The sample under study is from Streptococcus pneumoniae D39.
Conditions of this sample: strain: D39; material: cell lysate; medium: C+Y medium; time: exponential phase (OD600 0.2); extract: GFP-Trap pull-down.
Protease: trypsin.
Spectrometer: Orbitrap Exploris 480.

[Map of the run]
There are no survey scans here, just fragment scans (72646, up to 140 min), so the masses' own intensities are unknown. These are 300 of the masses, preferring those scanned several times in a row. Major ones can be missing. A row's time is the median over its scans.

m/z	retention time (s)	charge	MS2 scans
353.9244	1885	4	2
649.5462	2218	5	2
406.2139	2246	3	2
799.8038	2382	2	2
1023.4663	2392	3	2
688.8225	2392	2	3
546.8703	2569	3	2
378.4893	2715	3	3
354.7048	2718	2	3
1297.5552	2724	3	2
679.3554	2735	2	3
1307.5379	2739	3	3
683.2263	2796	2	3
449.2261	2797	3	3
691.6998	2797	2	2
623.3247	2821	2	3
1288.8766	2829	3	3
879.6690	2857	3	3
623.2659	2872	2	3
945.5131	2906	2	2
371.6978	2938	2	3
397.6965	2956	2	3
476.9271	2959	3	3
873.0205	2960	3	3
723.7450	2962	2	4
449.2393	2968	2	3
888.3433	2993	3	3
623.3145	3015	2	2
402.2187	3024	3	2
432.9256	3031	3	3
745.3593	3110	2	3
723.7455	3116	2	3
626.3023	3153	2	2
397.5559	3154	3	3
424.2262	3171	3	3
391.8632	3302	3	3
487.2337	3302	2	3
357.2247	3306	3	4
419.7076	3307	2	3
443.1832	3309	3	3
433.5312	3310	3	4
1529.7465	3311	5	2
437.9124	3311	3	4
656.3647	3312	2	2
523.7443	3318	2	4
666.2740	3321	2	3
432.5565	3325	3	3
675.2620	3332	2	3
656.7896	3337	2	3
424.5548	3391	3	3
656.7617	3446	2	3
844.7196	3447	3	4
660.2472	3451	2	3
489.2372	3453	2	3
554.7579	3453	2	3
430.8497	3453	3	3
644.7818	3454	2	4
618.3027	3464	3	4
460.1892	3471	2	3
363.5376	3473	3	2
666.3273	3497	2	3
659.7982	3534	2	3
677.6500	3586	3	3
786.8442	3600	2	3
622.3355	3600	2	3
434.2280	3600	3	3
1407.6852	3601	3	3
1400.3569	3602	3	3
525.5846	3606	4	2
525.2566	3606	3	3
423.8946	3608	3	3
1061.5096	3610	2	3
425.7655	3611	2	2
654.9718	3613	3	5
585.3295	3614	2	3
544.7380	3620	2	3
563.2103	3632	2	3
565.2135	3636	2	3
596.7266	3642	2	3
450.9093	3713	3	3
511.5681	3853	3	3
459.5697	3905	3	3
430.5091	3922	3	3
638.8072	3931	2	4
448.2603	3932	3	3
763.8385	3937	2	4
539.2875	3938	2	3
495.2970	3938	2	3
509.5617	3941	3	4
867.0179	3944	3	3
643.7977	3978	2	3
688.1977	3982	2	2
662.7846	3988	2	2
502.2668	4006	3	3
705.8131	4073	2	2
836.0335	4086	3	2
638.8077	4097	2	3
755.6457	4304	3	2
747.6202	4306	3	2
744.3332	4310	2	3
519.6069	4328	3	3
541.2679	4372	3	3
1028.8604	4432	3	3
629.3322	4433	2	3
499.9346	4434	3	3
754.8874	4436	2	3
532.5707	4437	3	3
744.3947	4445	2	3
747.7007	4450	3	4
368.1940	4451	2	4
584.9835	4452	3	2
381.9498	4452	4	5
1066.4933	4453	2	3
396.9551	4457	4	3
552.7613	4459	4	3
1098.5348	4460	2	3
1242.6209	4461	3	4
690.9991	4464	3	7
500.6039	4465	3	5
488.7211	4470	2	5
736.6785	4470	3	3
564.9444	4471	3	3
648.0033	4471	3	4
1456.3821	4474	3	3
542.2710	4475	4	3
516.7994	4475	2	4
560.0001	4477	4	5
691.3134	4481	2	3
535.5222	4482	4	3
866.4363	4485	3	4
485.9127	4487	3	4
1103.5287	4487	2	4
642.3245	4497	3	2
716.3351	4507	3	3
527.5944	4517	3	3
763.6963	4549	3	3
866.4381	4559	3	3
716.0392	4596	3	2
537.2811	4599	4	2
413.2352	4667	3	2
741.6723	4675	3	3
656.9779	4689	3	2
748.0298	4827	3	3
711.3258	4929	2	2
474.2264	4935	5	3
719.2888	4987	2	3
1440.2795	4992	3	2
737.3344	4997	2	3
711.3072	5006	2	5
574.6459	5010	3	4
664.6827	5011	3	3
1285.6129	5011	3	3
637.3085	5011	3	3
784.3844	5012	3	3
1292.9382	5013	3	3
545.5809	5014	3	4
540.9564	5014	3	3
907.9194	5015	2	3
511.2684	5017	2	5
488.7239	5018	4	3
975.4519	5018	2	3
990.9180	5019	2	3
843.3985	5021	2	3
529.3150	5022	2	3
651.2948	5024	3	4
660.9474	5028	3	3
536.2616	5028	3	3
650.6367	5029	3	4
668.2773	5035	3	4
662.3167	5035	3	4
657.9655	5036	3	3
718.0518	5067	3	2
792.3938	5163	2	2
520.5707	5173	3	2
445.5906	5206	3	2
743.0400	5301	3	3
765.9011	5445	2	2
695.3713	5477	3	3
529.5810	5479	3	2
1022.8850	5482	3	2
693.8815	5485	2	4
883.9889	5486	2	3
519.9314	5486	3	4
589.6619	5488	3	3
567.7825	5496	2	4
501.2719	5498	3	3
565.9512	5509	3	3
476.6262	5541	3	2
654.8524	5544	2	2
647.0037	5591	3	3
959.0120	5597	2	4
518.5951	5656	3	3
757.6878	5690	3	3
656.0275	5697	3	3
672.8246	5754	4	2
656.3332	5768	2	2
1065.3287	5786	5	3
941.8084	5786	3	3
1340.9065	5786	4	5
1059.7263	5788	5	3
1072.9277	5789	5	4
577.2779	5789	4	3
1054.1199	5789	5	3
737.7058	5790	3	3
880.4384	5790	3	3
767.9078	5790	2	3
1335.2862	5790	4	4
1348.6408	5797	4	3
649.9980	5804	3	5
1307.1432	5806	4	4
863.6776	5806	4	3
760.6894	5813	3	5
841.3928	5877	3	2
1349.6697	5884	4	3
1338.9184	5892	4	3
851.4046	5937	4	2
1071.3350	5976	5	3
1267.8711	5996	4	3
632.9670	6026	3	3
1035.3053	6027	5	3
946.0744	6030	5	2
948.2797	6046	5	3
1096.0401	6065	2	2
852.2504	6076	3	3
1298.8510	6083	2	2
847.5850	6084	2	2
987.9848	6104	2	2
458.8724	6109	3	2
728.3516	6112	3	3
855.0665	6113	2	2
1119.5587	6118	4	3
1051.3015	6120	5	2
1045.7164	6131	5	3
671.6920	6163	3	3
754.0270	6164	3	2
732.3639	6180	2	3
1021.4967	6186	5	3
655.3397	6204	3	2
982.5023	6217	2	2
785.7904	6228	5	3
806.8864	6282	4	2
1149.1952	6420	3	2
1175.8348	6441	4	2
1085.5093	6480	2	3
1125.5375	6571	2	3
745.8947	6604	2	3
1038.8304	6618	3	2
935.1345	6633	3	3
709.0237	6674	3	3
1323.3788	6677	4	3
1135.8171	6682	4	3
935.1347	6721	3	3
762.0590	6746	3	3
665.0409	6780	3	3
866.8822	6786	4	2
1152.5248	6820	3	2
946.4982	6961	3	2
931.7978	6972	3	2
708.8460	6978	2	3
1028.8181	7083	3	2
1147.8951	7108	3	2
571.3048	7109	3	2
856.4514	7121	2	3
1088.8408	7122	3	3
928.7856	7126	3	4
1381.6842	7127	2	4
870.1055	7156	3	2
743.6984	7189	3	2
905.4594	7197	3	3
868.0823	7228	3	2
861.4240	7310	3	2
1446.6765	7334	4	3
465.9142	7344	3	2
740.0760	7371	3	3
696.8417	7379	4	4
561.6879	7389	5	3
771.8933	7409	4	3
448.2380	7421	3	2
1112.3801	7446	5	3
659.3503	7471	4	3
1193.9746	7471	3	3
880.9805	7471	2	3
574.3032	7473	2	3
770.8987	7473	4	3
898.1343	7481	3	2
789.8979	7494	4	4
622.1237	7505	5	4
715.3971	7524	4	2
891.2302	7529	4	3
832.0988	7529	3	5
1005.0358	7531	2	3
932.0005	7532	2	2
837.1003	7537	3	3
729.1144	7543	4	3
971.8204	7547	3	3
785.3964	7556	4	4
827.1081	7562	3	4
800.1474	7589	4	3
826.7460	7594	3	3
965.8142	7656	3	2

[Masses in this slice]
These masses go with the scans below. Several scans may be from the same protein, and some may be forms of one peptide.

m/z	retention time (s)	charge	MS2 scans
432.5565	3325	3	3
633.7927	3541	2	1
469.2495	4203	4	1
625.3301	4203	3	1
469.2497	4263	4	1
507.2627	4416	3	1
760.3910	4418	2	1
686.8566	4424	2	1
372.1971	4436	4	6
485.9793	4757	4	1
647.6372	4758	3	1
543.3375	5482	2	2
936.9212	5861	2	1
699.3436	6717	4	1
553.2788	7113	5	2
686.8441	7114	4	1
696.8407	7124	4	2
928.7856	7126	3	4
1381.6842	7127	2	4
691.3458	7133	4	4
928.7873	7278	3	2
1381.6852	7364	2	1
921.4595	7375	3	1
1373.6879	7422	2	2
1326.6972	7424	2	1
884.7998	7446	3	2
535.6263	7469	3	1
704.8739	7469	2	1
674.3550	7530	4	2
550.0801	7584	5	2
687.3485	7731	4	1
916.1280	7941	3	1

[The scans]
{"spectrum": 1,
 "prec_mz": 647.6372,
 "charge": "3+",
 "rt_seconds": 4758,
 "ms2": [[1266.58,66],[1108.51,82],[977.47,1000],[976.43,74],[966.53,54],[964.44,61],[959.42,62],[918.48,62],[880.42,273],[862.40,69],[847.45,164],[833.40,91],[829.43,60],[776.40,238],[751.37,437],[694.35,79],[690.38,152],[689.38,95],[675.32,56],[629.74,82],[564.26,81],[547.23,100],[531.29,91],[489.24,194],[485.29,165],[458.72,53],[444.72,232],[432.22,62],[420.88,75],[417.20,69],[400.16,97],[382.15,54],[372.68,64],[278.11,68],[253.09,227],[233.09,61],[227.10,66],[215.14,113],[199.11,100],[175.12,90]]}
Fragment ions: 175.12 is y1; 199.11 is internal PE-CO; 227.10 is internal PE; 253.09 is b2; 372.68 is b6-H2O 2+; 382.15 is b3-H2O; 400.16 is b3; 417.20 is b7 2+; 432.22 is y3; 489.24 is y8 2+; 531.29 is y4; 547.23 is b4; 675.32 is b5; 694.35 is y5; 751.37 is y6; 833.40 is b7; 862.40 is y7-H2O; 880.42 is y7; 964.44 is b8; 977.47 is y8; 1108.51 is y9; 1266.58 is y11
ID: HDFFKSAMPEGYVQER
Conf.: 99%
Other contenders: -
Protein: Green fluorescent protein (GFP, P42212, Aequorea victoria)

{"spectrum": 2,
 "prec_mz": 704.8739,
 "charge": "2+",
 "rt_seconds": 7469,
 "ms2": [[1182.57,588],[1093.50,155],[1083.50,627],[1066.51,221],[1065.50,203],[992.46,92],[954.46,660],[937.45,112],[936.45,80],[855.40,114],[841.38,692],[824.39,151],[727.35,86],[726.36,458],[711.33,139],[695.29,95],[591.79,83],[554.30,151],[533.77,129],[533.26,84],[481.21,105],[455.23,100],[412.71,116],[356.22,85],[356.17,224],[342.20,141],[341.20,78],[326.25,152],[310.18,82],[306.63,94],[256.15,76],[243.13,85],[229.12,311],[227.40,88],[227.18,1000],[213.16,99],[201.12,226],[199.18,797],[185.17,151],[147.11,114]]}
Fragment ions: 147.11 is y1; 185.17 is internal LV-CO; 199.18 is a2; 201.12 is internal VE-CO; 213.16 is internal LV; 227.18 is b2; 229.12 is internal VE; 243.13 is internal EL; 326.25 is b3; 341.20 is y3; 342.20 is internal LVE; 455.23 is y4; 533.26 is y10-H2O 2+; 554.30 is y5; 591.79 is y11 2+; 726.36 is y7; 841.38 is y8; 936.45 is y9-H2O; 937.45 is y9-NH3; 954.46 is y9; 1065.50 is y10-H2O; 1066.51 is y10-H2O isotope; 1083.50 is y10; 1182.57 is y11
ID: ILVELDGDVNGHK
Conf.: 99%
Other contenders: -
Protein: Green fluorescent protein (GFP, P42212, Aequorea victoria)

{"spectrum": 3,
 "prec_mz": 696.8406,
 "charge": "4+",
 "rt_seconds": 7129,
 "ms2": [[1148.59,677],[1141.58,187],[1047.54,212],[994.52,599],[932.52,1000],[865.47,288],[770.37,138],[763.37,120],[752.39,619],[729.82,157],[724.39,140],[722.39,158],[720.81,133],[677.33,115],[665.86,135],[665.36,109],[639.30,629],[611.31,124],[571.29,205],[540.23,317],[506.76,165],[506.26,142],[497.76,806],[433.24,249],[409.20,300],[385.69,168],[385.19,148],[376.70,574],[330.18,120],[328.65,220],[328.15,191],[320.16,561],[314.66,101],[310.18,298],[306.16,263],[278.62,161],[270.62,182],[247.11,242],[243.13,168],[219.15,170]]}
Fragment ions: 243.13 is internal LE; 270.62 is b4 2+; 310.18 is y2; 320.16 is b5 2+; 376.70 is b6 2+; 409.20 is b3; 433.24 is b7 2+; 497.76 is b8 2+; 540.23 is b4; 571.29 is b9 2+; 611.31 is a5; 639.30 is b5; 724.39 is a6; 752.39 is b6; 865.47 is b7; 994.52 is b8; 1141.58 is b9
ID: RDHMVLLEFVTAAGITHGM[+15.9949]DELYK + a sodium ion in place of a proton (+21.982 Da) (site open)
Conf.: 40%
Other contenders: something unlisted, 60%
Protein: Green fluorescent protein (GFP, P42212, Aequorea victoria), if the peptide is right

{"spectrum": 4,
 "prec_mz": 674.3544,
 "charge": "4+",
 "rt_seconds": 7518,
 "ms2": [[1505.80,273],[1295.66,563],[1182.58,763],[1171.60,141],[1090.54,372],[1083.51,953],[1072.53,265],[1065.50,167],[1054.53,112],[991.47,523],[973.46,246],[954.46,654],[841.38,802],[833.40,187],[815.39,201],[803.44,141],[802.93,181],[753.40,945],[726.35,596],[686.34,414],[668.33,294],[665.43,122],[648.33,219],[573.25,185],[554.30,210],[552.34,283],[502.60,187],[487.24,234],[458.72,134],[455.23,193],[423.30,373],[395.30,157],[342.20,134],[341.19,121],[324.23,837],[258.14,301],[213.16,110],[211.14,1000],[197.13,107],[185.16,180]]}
Against scan 2, the neutral mass is about 1285.66 Da heavier. The peaks in common include that scan's y3, y5, y7, y8, y9, y10 and y11.
Fragment ions: 185.16 is internal LV-CO; 197.13 is internal VP; 211.14 is internal PI; 213.16 is internal LV; 258.14 is b2; 324.23 is internal PIL; 341.19 is y3; 342.20 is internal LVE; 423.30 is internal VPIL; 458.72 is b8-H2O 2+; 487.24 is b9-H2O 2+; 502.60 is y14 3+; 552.34 is internal PILVE; 554.30 is y5; 573.25 is b5; 648.33 is y12 2+; 665.43 is internal PILVEL; 668.33 is b6-H2O; 686.34 is b6; 726.35 is y7; 753.40 is y14 2+; 802.93 is y15 2+; 815.39 is b7-H2O; 833.40 is b7; 841.38 is y8; 954.46 is y9; 973.46 is b9-H2O; 991.47 is b9; 1065.50 is y10-H2O; 1072.53 is b10-H2O; 1083.51 is y10; 1090.54 is b10; 1171.60 is b11-H2O; 1182.58 is y11; 1295.66 is y12; 1505.80 is y14
ID: [+42.0106]-SKGEELFTGVVPILVELDGDVNGHK
Conf.: 95%
Other contenders: -
Protein: Green fluorescent protein (GFP, P42212, Aequorea victoria)

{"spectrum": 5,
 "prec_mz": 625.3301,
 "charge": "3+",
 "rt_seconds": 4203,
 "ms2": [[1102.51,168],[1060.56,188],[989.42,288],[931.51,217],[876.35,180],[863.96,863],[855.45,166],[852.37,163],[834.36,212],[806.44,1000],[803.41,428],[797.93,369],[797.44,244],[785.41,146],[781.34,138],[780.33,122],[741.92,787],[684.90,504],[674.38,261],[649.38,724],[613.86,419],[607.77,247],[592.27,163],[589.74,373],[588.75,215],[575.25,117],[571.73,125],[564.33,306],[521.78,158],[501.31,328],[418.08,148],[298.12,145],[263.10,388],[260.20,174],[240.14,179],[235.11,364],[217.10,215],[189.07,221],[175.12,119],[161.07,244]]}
Fragment ions: 175.12 is y1; 235.11 is a2; 263.10 is b2; 501.31 is y4; 564.33 is y9 2+; 613.86 is y10 2+; 649.38 is y11 2+; 684.90 is y12 2+; 741.92 is y13 2+; 797.44 is y14-H2O 2+; 797.93 is y14-NH3 2+; 806.44 is y14 2+; 855.45 is y15-NH3 2+; 863.96 is y15 2+
ID: FDENAAVIIREDKTPR
Conf.: 99%
Other contenders: -
Protein: Large ribosomal subunit protein uL14 (rplN, Q04MM6)

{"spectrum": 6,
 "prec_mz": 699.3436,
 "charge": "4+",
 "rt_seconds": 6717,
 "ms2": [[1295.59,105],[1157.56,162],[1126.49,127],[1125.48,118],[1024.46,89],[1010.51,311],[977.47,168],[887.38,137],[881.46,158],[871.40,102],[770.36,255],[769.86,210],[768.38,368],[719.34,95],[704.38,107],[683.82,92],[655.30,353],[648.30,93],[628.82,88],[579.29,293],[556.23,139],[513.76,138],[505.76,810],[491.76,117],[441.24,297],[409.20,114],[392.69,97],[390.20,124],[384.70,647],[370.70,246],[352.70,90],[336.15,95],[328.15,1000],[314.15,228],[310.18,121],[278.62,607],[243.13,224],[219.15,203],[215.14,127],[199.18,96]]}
Fragment ions: 215.14 is internal IT; 243.13 is internal LE; 278.62 is b4 2+; 310.18 is y2; 328.15 is b5 2+; 384.70 is b6 2+; 390.20 is internal LEF; 409.20 is b3; 441.24 is b7 2+; 505.76 is b8 2+; 556.23 is b4; 579.29 is b9 2+; 628.82 is b10 2+; 648.30 is y11 2+; 655.30 is b5; 683.82 is y12 2+; 704.38 is b6-CH4SO; 719.34 is y13 2+; 768.38 is b6; 769.86 is y14 2+; 770.36 is y14 2+ isotope; 881.46 is b7; 887.38 is y7; 1010.51 is b8; 1024.46 is y8; 1125.48 is y9; 1157.56 is b9; 1295.59 is y11
ID: RDHM[+15.9949]VLLEFVTAAGITHGM[+31.9898]DELYK
Conf.: 85%
Other contenders: something unlisted, 15%
Protein: Green fluorescent protein (GFP, P42212, Aequorea victoria)

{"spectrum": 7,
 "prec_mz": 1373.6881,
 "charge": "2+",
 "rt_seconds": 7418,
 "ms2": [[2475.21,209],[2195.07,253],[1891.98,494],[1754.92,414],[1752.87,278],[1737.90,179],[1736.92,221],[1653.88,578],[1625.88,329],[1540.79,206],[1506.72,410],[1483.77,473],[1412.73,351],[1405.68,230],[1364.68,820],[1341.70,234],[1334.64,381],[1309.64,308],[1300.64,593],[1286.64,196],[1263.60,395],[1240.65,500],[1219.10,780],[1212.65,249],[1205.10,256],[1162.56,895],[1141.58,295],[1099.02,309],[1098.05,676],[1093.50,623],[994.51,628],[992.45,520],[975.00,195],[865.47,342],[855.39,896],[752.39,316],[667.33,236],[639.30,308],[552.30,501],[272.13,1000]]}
Fragment ions: 272.13 is b2; 552.30 is y4; 639.30 is b5; 667.33 is y5; 752.39 is b6; 855.39 is y7; 865.47 is b7; 975.00 is b18 2+; 992.45 is y8; 994.51 is b8; 1093.50 is y9; 1098.05 is b20 2+; 1141.58 is b9; 1162.56 is b21 2+; 1212.65 is a10; 1219.10 is b22 2+; 1240.65 is b10; 1263.60 is y11; 1286.64 is y23-H2O 2+; 1300.64 is b23 2+; 1334.64 is y12; 1341.70 is b11; 1364.68 is parent-H2O 2+; 1405.68 is y13; 1412.73 is b12; 1483.77 is b13; 1506.72 is y14; 1540.79 is b14; 1625.88 is a15; 1653.88 is b15; 1736.92 is b16-H2O; 1737.90 is b16-NH3; 1752.87 is y16; 1754.92 is b16; 1891.98 is b17; 2195.07 is b20
ID: RDHMVLLEFVTAAGITHGMDELYK
Conf.: 99%
Other contenders: -
Protein: Green fluorescent protein (GFP, P42212, Aequorea victoria)

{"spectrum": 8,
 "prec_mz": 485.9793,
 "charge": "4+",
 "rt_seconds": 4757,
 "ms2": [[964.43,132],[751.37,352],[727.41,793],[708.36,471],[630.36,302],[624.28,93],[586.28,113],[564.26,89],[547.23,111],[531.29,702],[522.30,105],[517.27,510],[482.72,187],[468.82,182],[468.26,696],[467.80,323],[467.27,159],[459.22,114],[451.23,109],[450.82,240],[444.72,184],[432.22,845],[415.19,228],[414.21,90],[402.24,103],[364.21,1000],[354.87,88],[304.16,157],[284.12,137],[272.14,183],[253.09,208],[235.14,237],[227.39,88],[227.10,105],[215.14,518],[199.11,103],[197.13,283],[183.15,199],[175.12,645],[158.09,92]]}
Same neutral mass as scan 1, at another charge and at about the same time. The peaks in common include scan 1's b2, b4, b8, y1, y3, y4 and y6.
Fragment ions: 158.09 is y1-NH3; 175.12 is y1; 253.09 is b2; 284.12 is internal PEG; 304.16 is y2; 414.21 is y3-H2O; 415.19 is y3-NH3; 432.22 is y3; 482.72 is b8 2+; 531.29 is y4; 547.23 is b4; 624.28 is b11 2+; 751.37 is y6; 964.43 is b8
ID: HDFFKSAMPEGYVQER
Conf.: 99%
Other contenders: -
Protein: Green fluorescent protein (GFP, P42212, Aequorea victoria)

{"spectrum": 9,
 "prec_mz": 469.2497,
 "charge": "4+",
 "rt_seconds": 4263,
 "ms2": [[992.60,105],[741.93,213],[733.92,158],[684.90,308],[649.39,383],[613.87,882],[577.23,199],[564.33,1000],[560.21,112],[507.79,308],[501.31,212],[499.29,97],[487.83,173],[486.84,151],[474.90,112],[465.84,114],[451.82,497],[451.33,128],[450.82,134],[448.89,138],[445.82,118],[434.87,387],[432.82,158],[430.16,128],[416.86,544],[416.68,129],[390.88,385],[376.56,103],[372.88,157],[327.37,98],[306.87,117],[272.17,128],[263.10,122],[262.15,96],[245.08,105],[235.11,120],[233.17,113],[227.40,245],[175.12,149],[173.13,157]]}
Same neutral mass as scan 5, at another charge. The peaks in common include scan 5's b2, y1, y4, y9 2+, y10 2+, y11 2+, y12 2+ and y13 2+.
Fragment ions: 175.12 is y1; 235.11 is a2; 245.08 is internal DE; 263.10 is b2; 272.17 is y2; 376.56 is y9 3+; 430.16 is internal DENA; 501.31 is y4; 507.79 is y8 2+; 564.33 is y9 2+; 577.23 is b5; 613.87 is y10 2+; 649.39 is y11 2+; 684.90 is y12 2+; 741.93 is y13 2+
ID: FDENAAVIIREDKTPR
Conf.: 99%
Other contenders: -
Protein: Large ribosomal subunit protein uL14 (rplN, Q04MM6)

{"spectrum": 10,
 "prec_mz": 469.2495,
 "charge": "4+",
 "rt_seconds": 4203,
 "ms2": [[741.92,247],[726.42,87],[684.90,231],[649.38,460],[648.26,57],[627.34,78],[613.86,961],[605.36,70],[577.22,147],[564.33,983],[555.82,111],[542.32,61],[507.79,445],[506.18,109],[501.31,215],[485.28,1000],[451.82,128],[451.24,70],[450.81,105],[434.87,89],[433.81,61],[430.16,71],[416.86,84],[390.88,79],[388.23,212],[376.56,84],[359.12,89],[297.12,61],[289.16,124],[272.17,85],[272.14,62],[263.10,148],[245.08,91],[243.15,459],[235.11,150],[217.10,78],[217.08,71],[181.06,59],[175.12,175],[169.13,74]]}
The same neutral mass as scan 5, at another charge and at about the same time. Recurring here: that scan's b2, y1, y4, y9 2+, y10 2+, y11 2+, y12 2+ and y13 2+.
Fragment ions: 175.12 is y1; 217.08 is internal DE-CO; 235.11 is a2; 245.08 is internal DE; 263.10 is b2; 272.17 is y2; 359.12 is internal DEN; 376.56 is y9 3+; 430.16 is internal DENA; 451.24 is y7 2+; 501.31 is y4; 506.18 is b4; 507.79 is y8 2+; 555.82 is y9-NH3 2+; 564.33 is y9 2+; 577.22 is b5; 605.36 is y10-NH3 2+; 613.86 is y10 2+; 648.26 is b6; 649.38 is y11 2+; 684.90 is y12 2+; 741.92 is y13 2+
ID: FDENAAVIIREDKTPR
Conf.: 99%
Other contenders: -
Protein: Large ribosomal subunit protein uL14 (rplN, Q04MM6)

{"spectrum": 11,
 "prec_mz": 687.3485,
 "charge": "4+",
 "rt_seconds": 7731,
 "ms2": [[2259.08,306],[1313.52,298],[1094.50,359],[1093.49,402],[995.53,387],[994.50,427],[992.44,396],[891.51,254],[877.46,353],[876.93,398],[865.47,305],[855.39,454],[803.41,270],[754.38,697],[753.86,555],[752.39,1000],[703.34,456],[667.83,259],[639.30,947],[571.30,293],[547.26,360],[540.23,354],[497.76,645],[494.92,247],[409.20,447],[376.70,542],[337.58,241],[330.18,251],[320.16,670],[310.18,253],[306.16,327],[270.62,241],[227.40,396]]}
Same neutral mass as scan 7, at another charge, but 5 min later. Shared peaks include that scan's b5, b6, b7, b8, y7, y8 and y9.
Fragment ions: 270.62 is b4 2+; 310.18 is y2; 320.16 is b5 2+; 376.70 is b6 2+; 409.20 is b3; 497.76 is b8 2+; 540.23 is b4; 547.26 is y9 2+; 571.30 is b9 2+; 639.30 is b5; 667.83 is y12 2+; 703.34 is y13 2+; 752.39 is b6; 753.86 is y14 2+; 803.41 is y15 2+; 855.39 is y7; 865.47 is b7; 876.93 is y16 2+; 992.44 is y8; 994.50 is b8; 1093.49 is y9
ID: RDHMVLLEFVTAAGITHGMDELYK
Conf.: 99%
Other contenders: -
Protein: Green fluorescent protein (GFP, P42212, Aequorea victoria)

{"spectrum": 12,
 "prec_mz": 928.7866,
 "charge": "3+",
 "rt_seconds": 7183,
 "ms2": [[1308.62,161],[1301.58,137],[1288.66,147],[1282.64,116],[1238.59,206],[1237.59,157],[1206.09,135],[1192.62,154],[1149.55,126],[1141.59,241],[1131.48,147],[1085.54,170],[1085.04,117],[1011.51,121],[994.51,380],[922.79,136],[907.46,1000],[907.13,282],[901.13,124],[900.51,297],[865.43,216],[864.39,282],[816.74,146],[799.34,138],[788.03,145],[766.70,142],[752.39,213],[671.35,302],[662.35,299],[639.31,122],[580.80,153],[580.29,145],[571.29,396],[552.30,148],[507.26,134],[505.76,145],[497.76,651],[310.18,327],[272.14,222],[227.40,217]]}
Fragment ions: 272.14 is b2; 310.18 is y2; 497.76 is b8 2+; 552.30 is y4; 571.29 is b9 2+; 662.35 is b11-H2O 2+; 671.35 is b11 2+; 752.39 is b6; 907.46 is parent-CH4SO 3+; 922.79 is parent-H2O 3+; 994.51 is b8; 1131.48 is y9; 1141.59 is b9; 1301.58 is y11; 1308.62 is y12-CH4SO
ID: RDHMVLLEFVTAAGITHGM[+15.9949]DELYK with a sodium ion in place of a proton (+21.982 Da); the site is not settled
Conf.: 40%
Other contenders: something unlisted, 60%
Protein: Green fluorescent protein (GFP, P42212, Aequorea victoria), if the peptide is right

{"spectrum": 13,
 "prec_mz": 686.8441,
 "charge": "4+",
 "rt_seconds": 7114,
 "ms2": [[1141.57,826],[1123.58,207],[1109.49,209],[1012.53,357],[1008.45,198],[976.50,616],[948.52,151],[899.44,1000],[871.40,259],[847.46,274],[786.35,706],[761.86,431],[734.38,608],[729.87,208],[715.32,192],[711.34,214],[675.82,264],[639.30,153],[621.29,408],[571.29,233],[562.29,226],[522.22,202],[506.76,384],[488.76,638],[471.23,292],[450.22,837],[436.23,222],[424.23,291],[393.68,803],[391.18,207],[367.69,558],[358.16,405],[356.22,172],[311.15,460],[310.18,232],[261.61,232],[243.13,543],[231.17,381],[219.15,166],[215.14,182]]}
Fragment ions: nothing assigned
ID: none found

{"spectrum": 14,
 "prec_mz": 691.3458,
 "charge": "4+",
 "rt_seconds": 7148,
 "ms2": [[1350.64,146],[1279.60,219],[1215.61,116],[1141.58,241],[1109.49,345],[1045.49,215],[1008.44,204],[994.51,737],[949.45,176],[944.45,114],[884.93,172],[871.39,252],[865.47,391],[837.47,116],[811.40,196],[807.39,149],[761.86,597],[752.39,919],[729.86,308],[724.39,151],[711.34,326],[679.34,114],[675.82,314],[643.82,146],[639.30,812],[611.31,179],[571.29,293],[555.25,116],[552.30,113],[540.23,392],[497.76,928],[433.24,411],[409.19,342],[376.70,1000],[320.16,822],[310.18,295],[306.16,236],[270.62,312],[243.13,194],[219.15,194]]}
Against scan 11, the neutral mass is about 15.99 Da heavier. The peaks in common include that scan's b5 2+, b6, b6 2+, b7, b8, b8 2+, b9 2+ and y2. Moved by the same mass, divided by the ion's charge: scan 11's y7 to 871.39, y8 to 1008.44, y9 to 1109.49, y9 2+ to 555.25, y12 2+ to 675.82.
Fragment ions: 243.13 is internal LE; 270.62 is b4 2+; 310.18 is y2; 320.16 is b5 2+; 376.70 is b6 2+; 409.19 is b3; 433.24 is b7 2+; 497.76 is b8 2+; 540.23 is b4; 552.30 is y4; 555.25 is y9 2+; 571.29 is b9 2+; 611.31 is a5; 639.30 is b5; 643.82 is y12-CH4SO 2+; 675.82 is y12 2+; 679.34 is y13-CH4SO 2+; 711.34 is y13 2+; 724.39 is a6; 729.86 is y14-CH4SO 2+; 752.39 is b6; 761.86 is y14 2+; 807.39 is y7-CH4SO; 811.40 is y15 2+; 837.47 is a7; 865.47 is b7; 871.39 is y7; 884.93 is y16 2+; 944.45 is y8-CH4SO; 949.45 is y17 2+; 994.51 is b8; 1008.44 is y8; 1045.49 is y9-CH4SO; 1109.49 is y9; 1141.58 is b9; 1215.61 is y11-CH4SO; 1279.60 is y11; 1350.64 is y12
ID: RDHMVLLEFVTAAGITHGM[+15.9949]DELYK
Conf.: 99%
Other contenders: -
Protein: Green fluorescent protein (GFP, P42212, Aequorea victoria)

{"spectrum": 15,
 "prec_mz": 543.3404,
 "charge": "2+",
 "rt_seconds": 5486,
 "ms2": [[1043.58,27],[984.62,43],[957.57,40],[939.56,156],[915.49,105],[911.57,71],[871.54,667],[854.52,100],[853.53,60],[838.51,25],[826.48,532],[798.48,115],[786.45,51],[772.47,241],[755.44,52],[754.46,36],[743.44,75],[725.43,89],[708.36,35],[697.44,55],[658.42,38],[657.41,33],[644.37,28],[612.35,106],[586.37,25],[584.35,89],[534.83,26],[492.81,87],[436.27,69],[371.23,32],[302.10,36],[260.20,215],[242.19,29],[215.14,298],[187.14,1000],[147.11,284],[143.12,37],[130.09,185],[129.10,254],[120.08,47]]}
Fragment ions: 129.10 is y1-H2O; 130.09 is y1-NH3; 147.11 is y1; 187.14 is a2; 215.14 is b2; 242.19 is y2-H2O; 260.20 is y2; 371.23 is y3-H2O; 436.27 is y7 2+; 492.81 is y8 2+; 534.83 is parent-NH3 2+; 584.35 is b5; 658.42 is y5; 697.44 is b6; 754.46 is y6-H2O; 755.44 is y6-NH3; 772.47 is y6; 798.48 is a7; 826.48 is b7; 853.53 is y7-H2O; 854.52 is y7-NH3; 871.54 is y7; 911.57 is a8; 939.56 is b8; 984.62 is y8
ID: TLVNRIELK
Conf.: 90%
Other contenders: -
Protein: Green fluorescent protein (GFP, P42212, Aequorea victoria)

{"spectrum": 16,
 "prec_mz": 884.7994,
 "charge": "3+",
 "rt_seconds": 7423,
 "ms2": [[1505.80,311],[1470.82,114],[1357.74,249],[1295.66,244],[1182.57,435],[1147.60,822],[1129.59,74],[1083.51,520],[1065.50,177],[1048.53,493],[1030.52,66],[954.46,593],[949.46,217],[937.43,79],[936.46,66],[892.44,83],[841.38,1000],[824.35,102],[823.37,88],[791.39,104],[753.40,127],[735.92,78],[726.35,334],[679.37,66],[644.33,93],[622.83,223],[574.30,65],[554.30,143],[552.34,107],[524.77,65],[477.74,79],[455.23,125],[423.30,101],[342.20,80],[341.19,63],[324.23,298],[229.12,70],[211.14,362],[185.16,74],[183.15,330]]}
Relative to scan 4, this peptide measures about 42.01 Da lighter. Shared peaks include that scan's y7, y8, y9, y10, y11, y12, y14 and y14 2+. Moved by the same mass: scan 4's b6 to 644.33, b7 to 791.39, b9 to 949.46, b10 to 1048.53.
Fragment ions: 183.15 is internal PI-CO; 211.14 is internal PI; 229.12 is internal VE; 324.23 is internal PIL; 341.19 is y3; 342.20 is internal LVE; 423.30 is internal VPIL; 455.23 is y4; 477.74 is y9 2+; 524.77 is b10 2+; 552.34 is internal PILVE; 554.30 is y5; 574.30 is b11 2+; 622.83 is b12 2+; 644.33 is b6; 679.37 is b13 2+; 726.35 is y7; 735.92 is b14 2+; 753.40 is y14 2+; 791.39 is b7; 823.37 is y8-H2O; 824.35 is y8-NH3; 841.38 is y8; 892.44 is b8; 936.46 is y9-H2O; 937.43 is y9-NH3; 949.46 is b9; 954.46 is y9; 1030.52 is b10-H2O; 1048.53 is b10; 1065.50 is y10-H2O; 1083.51 is y10; 1129.59 is b11-H2O; 1147.60 is b11; 1182.57 is y11; 1295.66 is y12; 1357.74 is b13; 1470.82 is b14; 1505.80 is y14
ID: SKGEELFTGVVPILVELDGDVNGHK
Conf.: 99%
Other contenders: -
Protein: Green fluorescent protein (GFP, P42212, Aequorea victoria)

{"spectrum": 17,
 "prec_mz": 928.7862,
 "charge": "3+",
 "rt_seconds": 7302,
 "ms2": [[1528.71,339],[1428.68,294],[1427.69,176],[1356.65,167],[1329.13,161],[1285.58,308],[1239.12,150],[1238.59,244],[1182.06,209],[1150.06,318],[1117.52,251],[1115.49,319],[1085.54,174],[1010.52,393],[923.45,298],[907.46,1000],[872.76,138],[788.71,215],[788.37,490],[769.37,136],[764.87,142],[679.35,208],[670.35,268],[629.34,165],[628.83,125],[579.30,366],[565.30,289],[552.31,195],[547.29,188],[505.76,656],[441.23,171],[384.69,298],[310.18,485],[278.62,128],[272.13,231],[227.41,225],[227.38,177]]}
Relative to scan 6, this peptide measures about 10.01 Da lighter. Shared peaks include scan 6's b4 2+, b6 2+, b7 2+, b8, b8 2+, b9 2+, b10 2+ and y2. Moved by the same mass, divided by the ion's charge: that scan's y9 to 1115.49, y11 to 1285.58, y14 2+ to 764.87.
Fragment ions: 272.13 is b2; 278.62 is b4 2+; 310.18 is y2; 384.69 is b6 2+; 441.23 is b7 2+; 505.76 is b8 2+; 552.31 is y4; 579.30 is b9 2+; 628.83 is b10 2+; 670.35 is b11-H2O 2+; 679.35 is b11 2+; 764.87 is y14 2+; 907.46 is parent-CH4SO 3+; 1010.52 is b8; 1115.49 is y9; 1285.58 is y11; 1356.65 is y12; 1528.71 is y14
ID: RDHM[+15.9949]VLLEFVTAAGITHGMDELYK + a sodium ion in place of a proton (+21.982 Da) (site open)
Conf.: 90%
Other contenders: -
Protein: Green fluorescent protein (GFP, P42212, Aequorea victoria)

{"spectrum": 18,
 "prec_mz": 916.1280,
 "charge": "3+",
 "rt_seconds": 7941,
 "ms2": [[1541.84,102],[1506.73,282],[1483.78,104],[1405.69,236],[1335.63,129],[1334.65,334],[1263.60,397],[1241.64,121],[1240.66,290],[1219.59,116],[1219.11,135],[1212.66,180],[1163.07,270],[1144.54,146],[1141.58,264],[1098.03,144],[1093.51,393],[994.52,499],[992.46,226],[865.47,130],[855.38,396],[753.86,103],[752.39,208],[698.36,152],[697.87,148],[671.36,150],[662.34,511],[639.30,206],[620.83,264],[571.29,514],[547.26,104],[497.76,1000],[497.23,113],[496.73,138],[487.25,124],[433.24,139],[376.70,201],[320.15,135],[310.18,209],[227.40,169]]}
The same neutral mass as scan 7, at another charge, but 9 min later. Shared peaks include that scan's b22 2+, y7, y8, y9, y11, y12, y13 and y14.
Fragment ions: 310.18 is y2; 320.15 is b5 2+; 376.70 is b6 2+; 433.24 is b7 2+; 496.73 is y8 2+; 497.76 is b8 2+; 547.26 is y9 2+; 571.29 is b9 2+; 620.83 is b10 2+; 639.30 is b5; 662.34 is b11-H2O 2+; 671.36 is b11 2+; 697.87 is b12-H2O 2+; 698.36 is b12-NH3 2+; 752.39 is b6; 753.86 is y14 2+; 855.38 is y7; 865.47 is b7; 992.46 is y8; 994.52 is b8; 1093.51 is y9; 1098.03 is b20 2+; 1141.58 is b9; 1212.66 is a10; 1219.11 is b22 2+; 1240.66 is b10; 1263.60 is y11; 1334.65 is y12; 1405.69 is y13; 1483.78 is b13; 1506.73 is y14
ID: RDHMVLLEFVTAAGITHGMDELYK
Conf.: 99%
Other contenders: -
Protein: Green fluorescent protein (GFP, P42212, Aequorea victoria)

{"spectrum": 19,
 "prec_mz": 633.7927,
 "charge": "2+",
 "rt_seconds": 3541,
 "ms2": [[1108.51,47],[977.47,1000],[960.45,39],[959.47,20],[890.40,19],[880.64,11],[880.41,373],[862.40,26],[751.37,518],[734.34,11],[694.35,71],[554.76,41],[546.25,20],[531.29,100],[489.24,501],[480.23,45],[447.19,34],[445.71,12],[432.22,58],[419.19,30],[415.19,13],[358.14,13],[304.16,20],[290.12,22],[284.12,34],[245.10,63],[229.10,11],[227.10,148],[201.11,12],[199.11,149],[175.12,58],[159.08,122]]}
Relative to scan 8, this peptide measures about 674.32 Da lighter. The peaks in common include that scan's y1, y2, y3, y4 and y6. Moved by the same mass: that scan's b8 to 290.12 (b3 here).
Fragment ions: 159.08 is b2; 175.12 is y1; 199.11 is internal PE-CO; 201.11 is internal MP-CO; 227.10 is internal PE; 229.10 is internal MP; 284.12 is internal PEG; 290.12 is b3; 304.16 is y2; 358.14 is internal MPE; 415.19 is y3-NH3; 432.22 is y3; 447.19 is internal PEGY; 480.23 is y8-H2O 2+; 489.24 is y8 2+; 531.29 is y4; 546.25 is internal PEGYV; 554.76 is y9 2+; 694.35 is y5; 751.37 is y6; 862.40 is y7-H2O; 880.41 is y7; 959.47 is y8-H2O; 960.45 is y8-NH3; 977.47 is y8; 1108.51 is y9
ID: SAMPEGYVQER
Conf.: 99%
Other contenders: -
Protein: Green fluorescent protein (GFP, P42212, Aequorea victoria)

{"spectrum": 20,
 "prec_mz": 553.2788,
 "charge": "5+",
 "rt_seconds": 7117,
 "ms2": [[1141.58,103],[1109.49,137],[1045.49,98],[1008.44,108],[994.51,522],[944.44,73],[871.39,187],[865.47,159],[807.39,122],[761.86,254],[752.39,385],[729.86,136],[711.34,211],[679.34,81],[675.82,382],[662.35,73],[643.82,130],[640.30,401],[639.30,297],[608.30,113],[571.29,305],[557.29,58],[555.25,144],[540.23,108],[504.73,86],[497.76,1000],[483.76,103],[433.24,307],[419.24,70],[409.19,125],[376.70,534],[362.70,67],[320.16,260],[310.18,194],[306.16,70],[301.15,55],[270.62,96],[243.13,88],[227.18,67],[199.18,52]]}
The same neutral mass as scan 14, in a different charge state. Shared peaks include that scan's y2, y7, y8, y9, y9 2+, y12 2+, y13 2+ and y14 2+.
Fragment ions: 199.18 is internal LL-CO; 227.18 is internal LL; 243.13 is internal LE; 270.62 is b4 2+; 301.15 is internal TAAG; 310.18 is y2; 320.16 is b5 2+; 376.70 is b6 2+; 409.19 is b3; 433.24 is b7 2+; 497.76 is b8 2+; 504.73 is y8 2+; 540.23 is b4; 555.25 is y9 2+; 571.29 is b9 2+; 608.30 is y11-CH4SO 2+; 639.30 is b5; 640.30 is y11 2+; 643.82 is y12-CH4SO 2+; 662.35 is b11-H2O 2+; 675.82 is y12 2+; 679.34 is y13-CH4SO 2+; 711.34 is y13 2+; 729.86 is y14-CH4SO 2+; 752.39 is b6; 761.86 is y14 2+; 807.39 is y7-CH4SO; 865.47 is b7; 871.39 is y7; 994.51 is b8; 1008.44 is y8; 1045.49 is y9-CH4SO; 1109.49 is y9; 1141.58 is b9
ID: RDHMVLLEFVTAAGITHGM[+15.9949]DELYK
Conf.: 99%
Other contenders: -
Protein: Green fluorescent protein (GFP, P42212, Aequorea victoria)

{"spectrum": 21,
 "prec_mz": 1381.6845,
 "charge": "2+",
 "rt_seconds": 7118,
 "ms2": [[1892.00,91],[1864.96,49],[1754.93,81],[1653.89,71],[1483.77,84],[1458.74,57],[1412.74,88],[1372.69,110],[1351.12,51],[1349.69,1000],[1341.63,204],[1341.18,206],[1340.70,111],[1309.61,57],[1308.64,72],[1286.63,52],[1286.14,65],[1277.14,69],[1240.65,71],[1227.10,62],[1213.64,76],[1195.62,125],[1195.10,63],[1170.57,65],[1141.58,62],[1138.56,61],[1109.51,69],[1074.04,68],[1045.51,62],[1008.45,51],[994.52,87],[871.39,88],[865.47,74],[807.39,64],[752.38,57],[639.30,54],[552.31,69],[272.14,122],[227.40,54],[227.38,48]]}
Same neutral mass as scan 14, at another charge and at about the same time. Shared peaks include that scan's b6, b7, b8, b9, y4, y7, y8 and y9.
Fragment ions: 272.14 is b2; 552.31 is y4; 639.30 is b5; 752.38 is b6; 807.39 is y7-CH4SO; 865.47 is b7; 871.39 is y7; 994.52 is b8; 1008.45 is y8; 1109.51 is y9; 1141.58 is b9; 1170.57 is b21 2+; 1227.10 is b22 2+; 1240.65 is b10; 1308.64 is b23 2+; 1349.69 is parent-CH4SO 2+; 1372.69 is parent-H2O 2+; 1412.74 is b12; 1483.77 is b13; 1653.89 is b15; 1754.93 is b16; 1892.00 is b17
ID: RDHMVLLEFVTAAGITHGM[+15.9949]DELYK
Conf.: 99%
Other contenders: -
Protein: Green fluorescent protein (GFP, P42212, Aequorea victoria)

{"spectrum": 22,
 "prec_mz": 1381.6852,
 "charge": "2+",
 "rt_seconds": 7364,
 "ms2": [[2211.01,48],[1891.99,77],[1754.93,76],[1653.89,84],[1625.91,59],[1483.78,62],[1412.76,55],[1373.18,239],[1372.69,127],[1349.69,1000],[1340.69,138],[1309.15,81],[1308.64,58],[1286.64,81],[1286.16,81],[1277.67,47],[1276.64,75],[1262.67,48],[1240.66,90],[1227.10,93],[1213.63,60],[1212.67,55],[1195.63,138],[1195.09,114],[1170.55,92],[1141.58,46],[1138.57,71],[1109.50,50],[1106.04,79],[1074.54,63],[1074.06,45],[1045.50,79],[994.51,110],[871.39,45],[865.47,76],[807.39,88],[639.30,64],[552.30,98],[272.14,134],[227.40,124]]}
Same precursor as scan 21, but 4 min later. Shared peaks include that scan's b16, b17, b21 2+, b22 2+, b23 2+, y4, y7 and y9.
Fragment ions: 272.14 is b2; 552.30 is y4; 639.30 is b5; 807.39 is y7-CH4SO; 865.47 is b7; 871.39 is y7; 994.51 is b8; 1045.50 is y9-CH4SO; 1106.04 is b20 2+; 1109.50 is y9; 1141.58 is b9; 1170.55 is b21 2+; 1227.10 is b22 2+; 1240.66 is b10; 1286.64 is y12-CH4SO; 1308.64 is b23 2+; 1349.69 is parent-CH4SO 2+; 1372.69 is parent-H2O 2+; 1373.18 is parent-NH3 2+; 1412.76 is b12; 1483.78 is b13; 1653.89 is b15; 1754.93 is b16; 1891.99 is b17
ID: RDHMVLLEFVTAAGITHGM[+15.9949]DELYK
Conf.: 99%
Other contenders: -
Protein: Green fluorescent protein (GFP, P42212, Aequorea victoria)

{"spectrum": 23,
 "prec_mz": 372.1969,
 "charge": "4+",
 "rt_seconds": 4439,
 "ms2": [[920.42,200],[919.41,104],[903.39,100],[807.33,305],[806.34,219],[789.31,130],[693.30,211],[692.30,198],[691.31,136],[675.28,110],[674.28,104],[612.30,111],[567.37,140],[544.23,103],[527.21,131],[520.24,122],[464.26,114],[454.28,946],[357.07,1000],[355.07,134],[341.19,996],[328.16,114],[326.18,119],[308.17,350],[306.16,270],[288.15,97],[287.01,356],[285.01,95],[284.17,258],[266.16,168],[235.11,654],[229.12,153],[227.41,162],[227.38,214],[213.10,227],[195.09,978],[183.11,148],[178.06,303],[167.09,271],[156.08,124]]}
Fragment ions: 229.12 is b2; 266.16 is y2-H2O; 284.17 is y2; 308.17 is internal LGH; 341.19 is y3; 454.28 is y4; 520.24 is internal DFKE; 567.37 is y5; 919.41 is b8
ID: IDFKEDGNILGHK
Conf.: 90%
Other contenders: -
Protein: Green fluorescent protein (GFP, P42212, Aequorea victoria)

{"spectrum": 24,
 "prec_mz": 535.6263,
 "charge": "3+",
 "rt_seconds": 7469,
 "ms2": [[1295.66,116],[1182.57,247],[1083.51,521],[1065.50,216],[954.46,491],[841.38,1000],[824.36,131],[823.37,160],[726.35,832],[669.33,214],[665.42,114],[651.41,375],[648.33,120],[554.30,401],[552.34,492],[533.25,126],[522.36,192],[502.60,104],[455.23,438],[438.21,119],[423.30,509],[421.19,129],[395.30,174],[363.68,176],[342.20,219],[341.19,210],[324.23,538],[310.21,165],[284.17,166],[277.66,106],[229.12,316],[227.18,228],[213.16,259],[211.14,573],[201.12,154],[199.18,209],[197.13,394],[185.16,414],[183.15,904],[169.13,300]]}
Compared with scan 2, this peptide measures about 196.12 Da heavier. The peaks in common include that scan's y3, y4, y5, y7, y8, y9, y10 and y11. Shifted by that mass: scan 2's b2 to 423.30 (b4 here), b3 to 522.36 (b5 here).
Fragment ions: 169.13 is a2; 183.15 is internal PI-CO; 185.16 is internal LV-CO; 197.13 is b2; 199.18 is internal IL-CO; 201.12 is internal VE-CO; 211.14 is internal PI; 213.16 is internal LV; 227.18 is internal IL; 229.12 is internal VE; 277.66 is y5 2+; 284.17 is y2; 310.21 is b3; 324.23 is internal PIL; 341.19 is y3; 342.20 is internal LVE; 363.68 is y7 2+; 395.30 is a4; 421.19 is y8 2+; 423.30 is b4; 438.21 is y4-NH3; 455.23 is y4; 502.60 is y14 3+; 522.36 is b5; 533.25 is y10-H2O 2+; 552.34 is internal PILVE; 554.30 is y5; 648.33 is y12 2+; 651.41 is b6; 665.42 is internal PILVEL; 669.33 is y6; 726.35 is y7; 823.37 is y8-H2O; 824.36 is y8-NH3; 841.38 is y8; 954.46 is y9; 1065.50 is y10-H2O; 1083.51 is y10; 1182.57 is y11; 1295.66 is y12
ID: VPILVELDGDVNGHK
Conf.: 99%
Other contenders: -
Protein: Green fluorescent protein (GFP, P42212, Aequorea victoria)

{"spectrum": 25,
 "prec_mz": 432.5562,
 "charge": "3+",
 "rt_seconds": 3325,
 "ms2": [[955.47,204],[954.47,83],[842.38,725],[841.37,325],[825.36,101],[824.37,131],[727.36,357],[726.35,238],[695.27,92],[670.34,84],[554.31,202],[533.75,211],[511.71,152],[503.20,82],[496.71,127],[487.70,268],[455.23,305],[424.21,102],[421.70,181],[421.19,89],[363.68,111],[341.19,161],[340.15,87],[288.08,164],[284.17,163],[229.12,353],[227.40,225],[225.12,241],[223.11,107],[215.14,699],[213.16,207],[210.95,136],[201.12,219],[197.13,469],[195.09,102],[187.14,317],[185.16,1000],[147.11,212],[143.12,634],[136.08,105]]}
Against scan 2, this peptide measures about 113.09 Da lighter. The peaks in common include that scan's y1, y3, y4, y5, y7, y8 and y9. Moved by the same mass: scan 2's b3 to 213.16 (b2 here).
Fragment ions: 147.11 is y1; 185.16 is a2; 213.16 is b2; 284.17 is y2; 288.08 is internal DGD; 341.19 is y3; 363.68 is y7 2+; 421.19 is y8 2+; 455.23 is y4; 533.75 is y10-NH3 2+; 554.31 is y5; 726.35 is y7; 841.37 is y8; 954.47 is y9; 955.47 is b9
ID: LVELDGDVNGHK
Conf.: 99%
Other contenders: -
Protein: Green fluorescent protein (GFP, P42212, Aequorea victoria)

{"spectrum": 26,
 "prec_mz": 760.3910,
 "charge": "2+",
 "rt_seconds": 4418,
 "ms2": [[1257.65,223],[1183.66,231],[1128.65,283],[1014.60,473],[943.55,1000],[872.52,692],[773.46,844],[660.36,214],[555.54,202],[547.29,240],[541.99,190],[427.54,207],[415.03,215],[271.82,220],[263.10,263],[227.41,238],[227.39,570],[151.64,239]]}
Fragment ions: 263.10 is b2; 547.29 is y4; 660.36 is y5; 773.46 is y6; 872.52 is y7; 943.55 is y8; 1014.60 is y9; 1128.65 is y10
ID: FDENAAVIIREDK
Conf.: 99%
Other contenders: -
Protein: Large ribosomal subunit protein uL14 (rplN, Q04MM6)

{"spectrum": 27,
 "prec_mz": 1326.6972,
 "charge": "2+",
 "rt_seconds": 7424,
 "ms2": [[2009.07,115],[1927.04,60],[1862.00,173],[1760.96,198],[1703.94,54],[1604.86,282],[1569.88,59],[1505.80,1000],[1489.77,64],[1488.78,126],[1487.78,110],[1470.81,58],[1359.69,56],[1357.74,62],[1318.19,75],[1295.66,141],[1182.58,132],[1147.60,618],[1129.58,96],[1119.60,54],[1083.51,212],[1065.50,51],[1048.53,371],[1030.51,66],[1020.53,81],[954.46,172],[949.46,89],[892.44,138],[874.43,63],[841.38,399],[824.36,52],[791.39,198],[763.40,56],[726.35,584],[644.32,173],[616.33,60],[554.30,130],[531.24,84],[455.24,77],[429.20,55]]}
The same neutral mass as scan 16, in a different charge state and at about the same time. The peaks in common include that scan's y5, y7, y8, y9, y10, y11, y12 and y14.
Fragment ions: 429.20 is internal GEEL; 455.24 is y4; 531.24 is b5; 554.30 is y5; 616.33 is a6; 644.32 is b6; 726.35 is y7; 763.40 is a7; 791.39 is b7; 824.36 is y8-NH3; 841.38 is y8; 874.43 is b8-H2O; 892.44 is b8; 949.46 is b9; 954.46 is y9; 1020.53 is a10; 1048.53 is b10; 1065.50 is y10-H2O; 1083.51 is y10; 1119.60 is a11; 1129.58 is b11-H2O; 1147.60 is b11; 1182.58 is y11; 1295.66 is y12; 1318.19 is parent-NH3 2+; 1357.74 is b13; 1487.78 is y14-H2O; 1488.78 is y14-NH3; 1505.80 is y14; 1569.88 is b15; 1604.86 is y15; 1703.94 is y16; 1760.96 is y17; 1862.00 is y18; 1927.04 is b18; 2009.07 is y19
ID: SKGEELFTGVVPILVELDGDVNGHK
Conf.: 99%
Other contenders: -
Protein: Green fluorescent protein (GFP, P42212, Aequorea victoria)

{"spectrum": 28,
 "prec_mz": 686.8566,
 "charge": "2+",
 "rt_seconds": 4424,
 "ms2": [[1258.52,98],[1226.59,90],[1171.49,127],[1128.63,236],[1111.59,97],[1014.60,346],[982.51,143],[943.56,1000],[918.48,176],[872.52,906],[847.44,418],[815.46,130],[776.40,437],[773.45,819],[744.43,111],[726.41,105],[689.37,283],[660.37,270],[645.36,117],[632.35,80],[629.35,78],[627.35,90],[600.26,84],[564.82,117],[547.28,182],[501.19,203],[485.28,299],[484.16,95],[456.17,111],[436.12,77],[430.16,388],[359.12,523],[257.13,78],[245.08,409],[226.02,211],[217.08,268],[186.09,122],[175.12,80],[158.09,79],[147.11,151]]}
Compared with scan 26, the neutral mass is about 147.07 Da lighter. Recurring here: scan 26's y4, y5, y6, y7, y8, y9 and y10.
Fragment ions: 147.11 is y1; 158.09 is internal NA-CO; 186.09 is internal NA; 217.08 is a2; 245.08 is b2; 257.13 is internal NAA; 359.12 is b3; 430.16 is b4; 484.16 is b5-NH3; 501.19 is b5; 547.28 is y4; 564.82 is y10 2+; 600.26 is b6; 629.35 is y11 2+; 660.37 is y5; 773.45 is y6; 872.52 is y7; 943.56 is y8; 1014.60 is y9; 1111.59 is b10; 1128.63 is y10; 1226.59 is b11
ID: DENAAVIIREDK
Conf.: 99%
Other contenders: -
Protein: Large ribosomal subunit protein uL14 (rplN, Q04MM6)

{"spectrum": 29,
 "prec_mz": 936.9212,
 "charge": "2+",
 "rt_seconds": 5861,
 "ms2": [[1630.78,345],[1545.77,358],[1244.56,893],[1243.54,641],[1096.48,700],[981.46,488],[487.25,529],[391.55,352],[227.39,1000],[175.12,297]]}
Fragment ions: 175.12 is y1; 981.46 is y9; 1096.48 is y10; 1243.54 is y11
ID: NQSSNVFDASSGDLFER
Conf.: 90%
Other contenders: -
Protein: Protein-export membrane protein SecG (secG, A0A0H2ZQX6)

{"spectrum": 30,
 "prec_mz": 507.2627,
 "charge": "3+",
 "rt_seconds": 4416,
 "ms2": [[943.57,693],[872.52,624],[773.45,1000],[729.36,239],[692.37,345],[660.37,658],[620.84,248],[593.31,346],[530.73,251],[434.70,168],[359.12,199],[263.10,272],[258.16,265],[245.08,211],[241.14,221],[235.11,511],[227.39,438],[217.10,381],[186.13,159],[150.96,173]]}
The same neutral mass as scan 26, at another charge and at about the same time. Recurring here: scan 26's b2, y5, y6, y7 and y8.
Fragment ions: 235.11 is a2; 245.08 is internal DE; 263.10 is b2; 359.12 is internal DEN; 620.84 is y11-NH3 2+; 660.37 is y5; 773.45 is y6; 872.52 is y7; 943.57 is y8
ID: FDENAAVIIREDK
Conf.: 90%
Other contenders: -
Protein: Large ribosomal subunit protein uL14 (rplN, Q04MM6)

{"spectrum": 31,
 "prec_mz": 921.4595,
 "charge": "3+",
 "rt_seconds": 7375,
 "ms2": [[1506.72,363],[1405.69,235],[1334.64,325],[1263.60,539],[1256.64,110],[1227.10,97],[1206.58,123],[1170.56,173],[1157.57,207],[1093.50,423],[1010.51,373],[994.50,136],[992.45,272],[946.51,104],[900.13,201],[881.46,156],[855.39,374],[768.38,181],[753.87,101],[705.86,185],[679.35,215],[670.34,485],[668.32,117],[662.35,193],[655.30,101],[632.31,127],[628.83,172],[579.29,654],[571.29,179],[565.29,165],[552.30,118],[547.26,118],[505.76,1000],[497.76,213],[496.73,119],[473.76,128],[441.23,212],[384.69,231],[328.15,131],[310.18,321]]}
The same neutral mass as scan 22, in a different charge state and at about the same time. A modification may sit on another residue here, which would move the fragments between the two sites. The peaks in common include that scan's b21 2+, b22 2+ and y4.
Fragment ions: 310.18 is y2; 328.15 is b5 2+; 384.69 is b6 2+; 441.23 is b7 2+; 496.73 is y8 2+; 505.76 is b8 2+; 547.26 is y9 2+; 552.30 is y4; 579.29 is b9 2+; 628.83 is b10 2+; 632.31 is y11 2+; 655.30 is b5; 670.34 is b11-H2O 2+; 679.35 is b11 2+; 705.86 is b12-H2O 2+; 753.87 is y14 2+; 768.38 is b6; 855.39 is y7; 881.46 is b7; 900.13 is parent-CH4SO 3+; 946.51 is b8-CH4SO; 992.45 is y8; 1010.51 is b8; 1093.50 is y9; 1157.57 is b9; 1170.56 is b21 2+; 1206.58 is y10; 1227.10 is b22 2+; 1256.64 is b10; 1263.60 is y11; 1334.64 is y12; 1405.69 is y13; 1506.72 is y14
ID: RDHM[+15.9949]VLLEFVTAAGITHGMDELYK
Conf.: 99%
Other contenders: -
Protein: Green fluorescent protein (GFP, P42212, Aequorea victoria)

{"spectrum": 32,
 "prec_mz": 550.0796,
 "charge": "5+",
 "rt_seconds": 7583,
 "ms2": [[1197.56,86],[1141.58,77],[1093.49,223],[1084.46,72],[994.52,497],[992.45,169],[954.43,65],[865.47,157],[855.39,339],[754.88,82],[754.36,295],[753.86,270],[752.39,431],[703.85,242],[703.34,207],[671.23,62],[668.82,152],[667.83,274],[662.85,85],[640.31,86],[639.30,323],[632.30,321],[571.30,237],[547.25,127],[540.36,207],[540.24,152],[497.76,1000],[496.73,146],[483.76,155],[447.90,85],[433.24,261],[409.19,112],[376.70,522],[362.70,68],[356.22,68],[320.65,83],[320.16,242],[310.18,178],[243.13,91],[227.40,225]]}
The same neutral mass as scan 7, at another charge, but 3 min later. Shared peaks include that scan's b5, b6, b7, b8, b9, y7, y8 and y9.
Fragment ions: 243.13 is internal LE; 310.18 is y2; 320.16 is b5 2+; 356.22 is internal LLE; 376.70 is b6 2+; 409.19 is b3; 433.24 is b7 2+; 447.90 is b11 3+; 496.73 is y8 2+; 497.76 is b8 2+; 540.24 is b4; 547.25 is y9 2+; 571.30 is b9 2+; 632.30 is y11 2+; 639.30 is b5; 662.85 is b11-NH3 2+; 667.83 is y12 2+; 703.34 is y13 2+; 703.85 is y13 2+ isotope; 752.39 is b6; 753.86 is y14 2+; 754.36 is y14 2+ isotope; 855.39 is y7; 865.47 is b7; 992.45 is y8; 994.52 is b8; 1093.49 is y9; 1141.58 is b9
ID: RDHMVLLEFVTAAGITHGMDELYK
Conf.: 99%
Other contenders: -
Protein: Green fluorescent protein (GFP, P42212, Aequorea victoria)

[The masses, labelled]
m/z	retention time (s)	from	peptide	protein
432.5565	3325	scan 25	LVELDGDVNGHK	GFP
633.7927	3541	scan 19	SAMPEGYVQER	GFP
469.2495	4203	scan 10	FDENAAVIIREDKTPR	rplN
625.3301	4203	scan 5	FDENAAVIIREDKTPR	rplN
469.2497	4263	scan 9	FDENAAVIIREDKTPR	rplN
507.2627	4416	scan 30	FDENAAVIIREDK	rplN
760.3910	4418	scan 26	FDENAAVIIREDK	rplN
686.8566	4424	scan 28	DENAAVIIREDK	rplN
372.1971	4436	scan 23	IDFKEDGNILGHK	GFP
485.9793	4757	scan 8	HDFFKSAMPEGYVQER	GFP
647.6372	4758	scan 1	HDFFKSAMPEGYVQER	GFP
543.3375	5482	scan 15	TLVNRIELK	GFP
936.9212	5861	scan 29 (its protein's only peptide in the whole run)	NQSSNVFDASSGDLFER	secG (rests on one peptide)
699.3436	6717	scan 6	RDHM[+15.9949]VLLEFVTAAGITHGM[+31.9898]DELYK	GFP
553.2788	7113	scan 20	RDHMVLLEFVTAAGITHGM[+15.9949]DELYK	GFP
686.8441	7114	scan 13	unknown	-
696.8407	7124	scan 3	RDHMVLLEFVTAAGITHGM[+15.9949]DELYK with a sodium ion in place of a proton (+21.982 Da) (unlocalised) (only a guess)	GFP, if the peptide is right
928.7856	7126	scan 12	RDHMVLLEFVTAAGITHGM[+15.9949]DELYK + a sodium ion in place of a proton (+21.982 Da) (site open) (only a guess)	GFP, if the peptide is right
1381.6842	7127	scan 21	RDHMVLLEFVTAAGITHGM[+15.9949]DELYK	GFP
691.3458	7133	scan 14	RDHMVLLEFVTAAGITHGM[+15.9949]DELYK	GFP
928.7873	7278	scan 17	RDHM[+15.9949]VLLEFVTAAGITHGMDELYK with a sodium ion in place of a proton (+21.982 Da); the site is not settled	GFP
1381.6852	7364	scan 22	RDHMVLLEFVTAAGITHGM[+15.9949]DELYK	GFP
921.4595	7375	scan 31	RDHM[+15.9949]VLLEFVTAAGITHGMDELYK	GFP
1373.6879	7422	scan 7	RDHMVLLEFVTAAGITHGMDELYK	GFP
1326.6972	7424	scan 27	SKGEELFTGVVPILVELDGDVNGHK	GFP
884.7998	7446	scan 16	SKGEELFTGVVPILVELDGDVNGHK	GFP
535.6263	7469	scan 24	VPILVELDGDVNGHK	GFP
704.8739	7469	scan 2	ILVELDGDVNGHK	GFP
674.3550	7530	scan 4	[+42.0106]-SKGEELFTGVVPILVELDGDVNGHK	GFP
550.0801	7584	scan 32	RDHMVLLEFVTAAGITHGMDELYK	GFP
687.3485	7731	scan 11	RDHMVLLEFVTAAGITHGMDELYK	GFP
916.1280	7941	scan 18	RDHMVLLEFVTAAGITHGMDELYK	GFP

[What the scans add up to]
- Scans 1, 2, 4, 6, 7, 8, 11, 14, 15, 16, 17, 18, 19, 20, 21, 22, 23, 24, 25, 27, 31 and 32: 9 peptides of Green fluorescent protein (GFP, P42212, Aequorea victoria). These scans cover residues 2-26, 81-96, 118-126, 128-140 and 215-238 of its 238 residues. Scans 3 and 12 may belong here too.
- Scans 5, 9, 10, 26, 28 and 30: 3 peptides of Large ribosomal subunit protein uL14 (rplN, Q04MM6). These scans cover residues 79-94 of its 122 residues.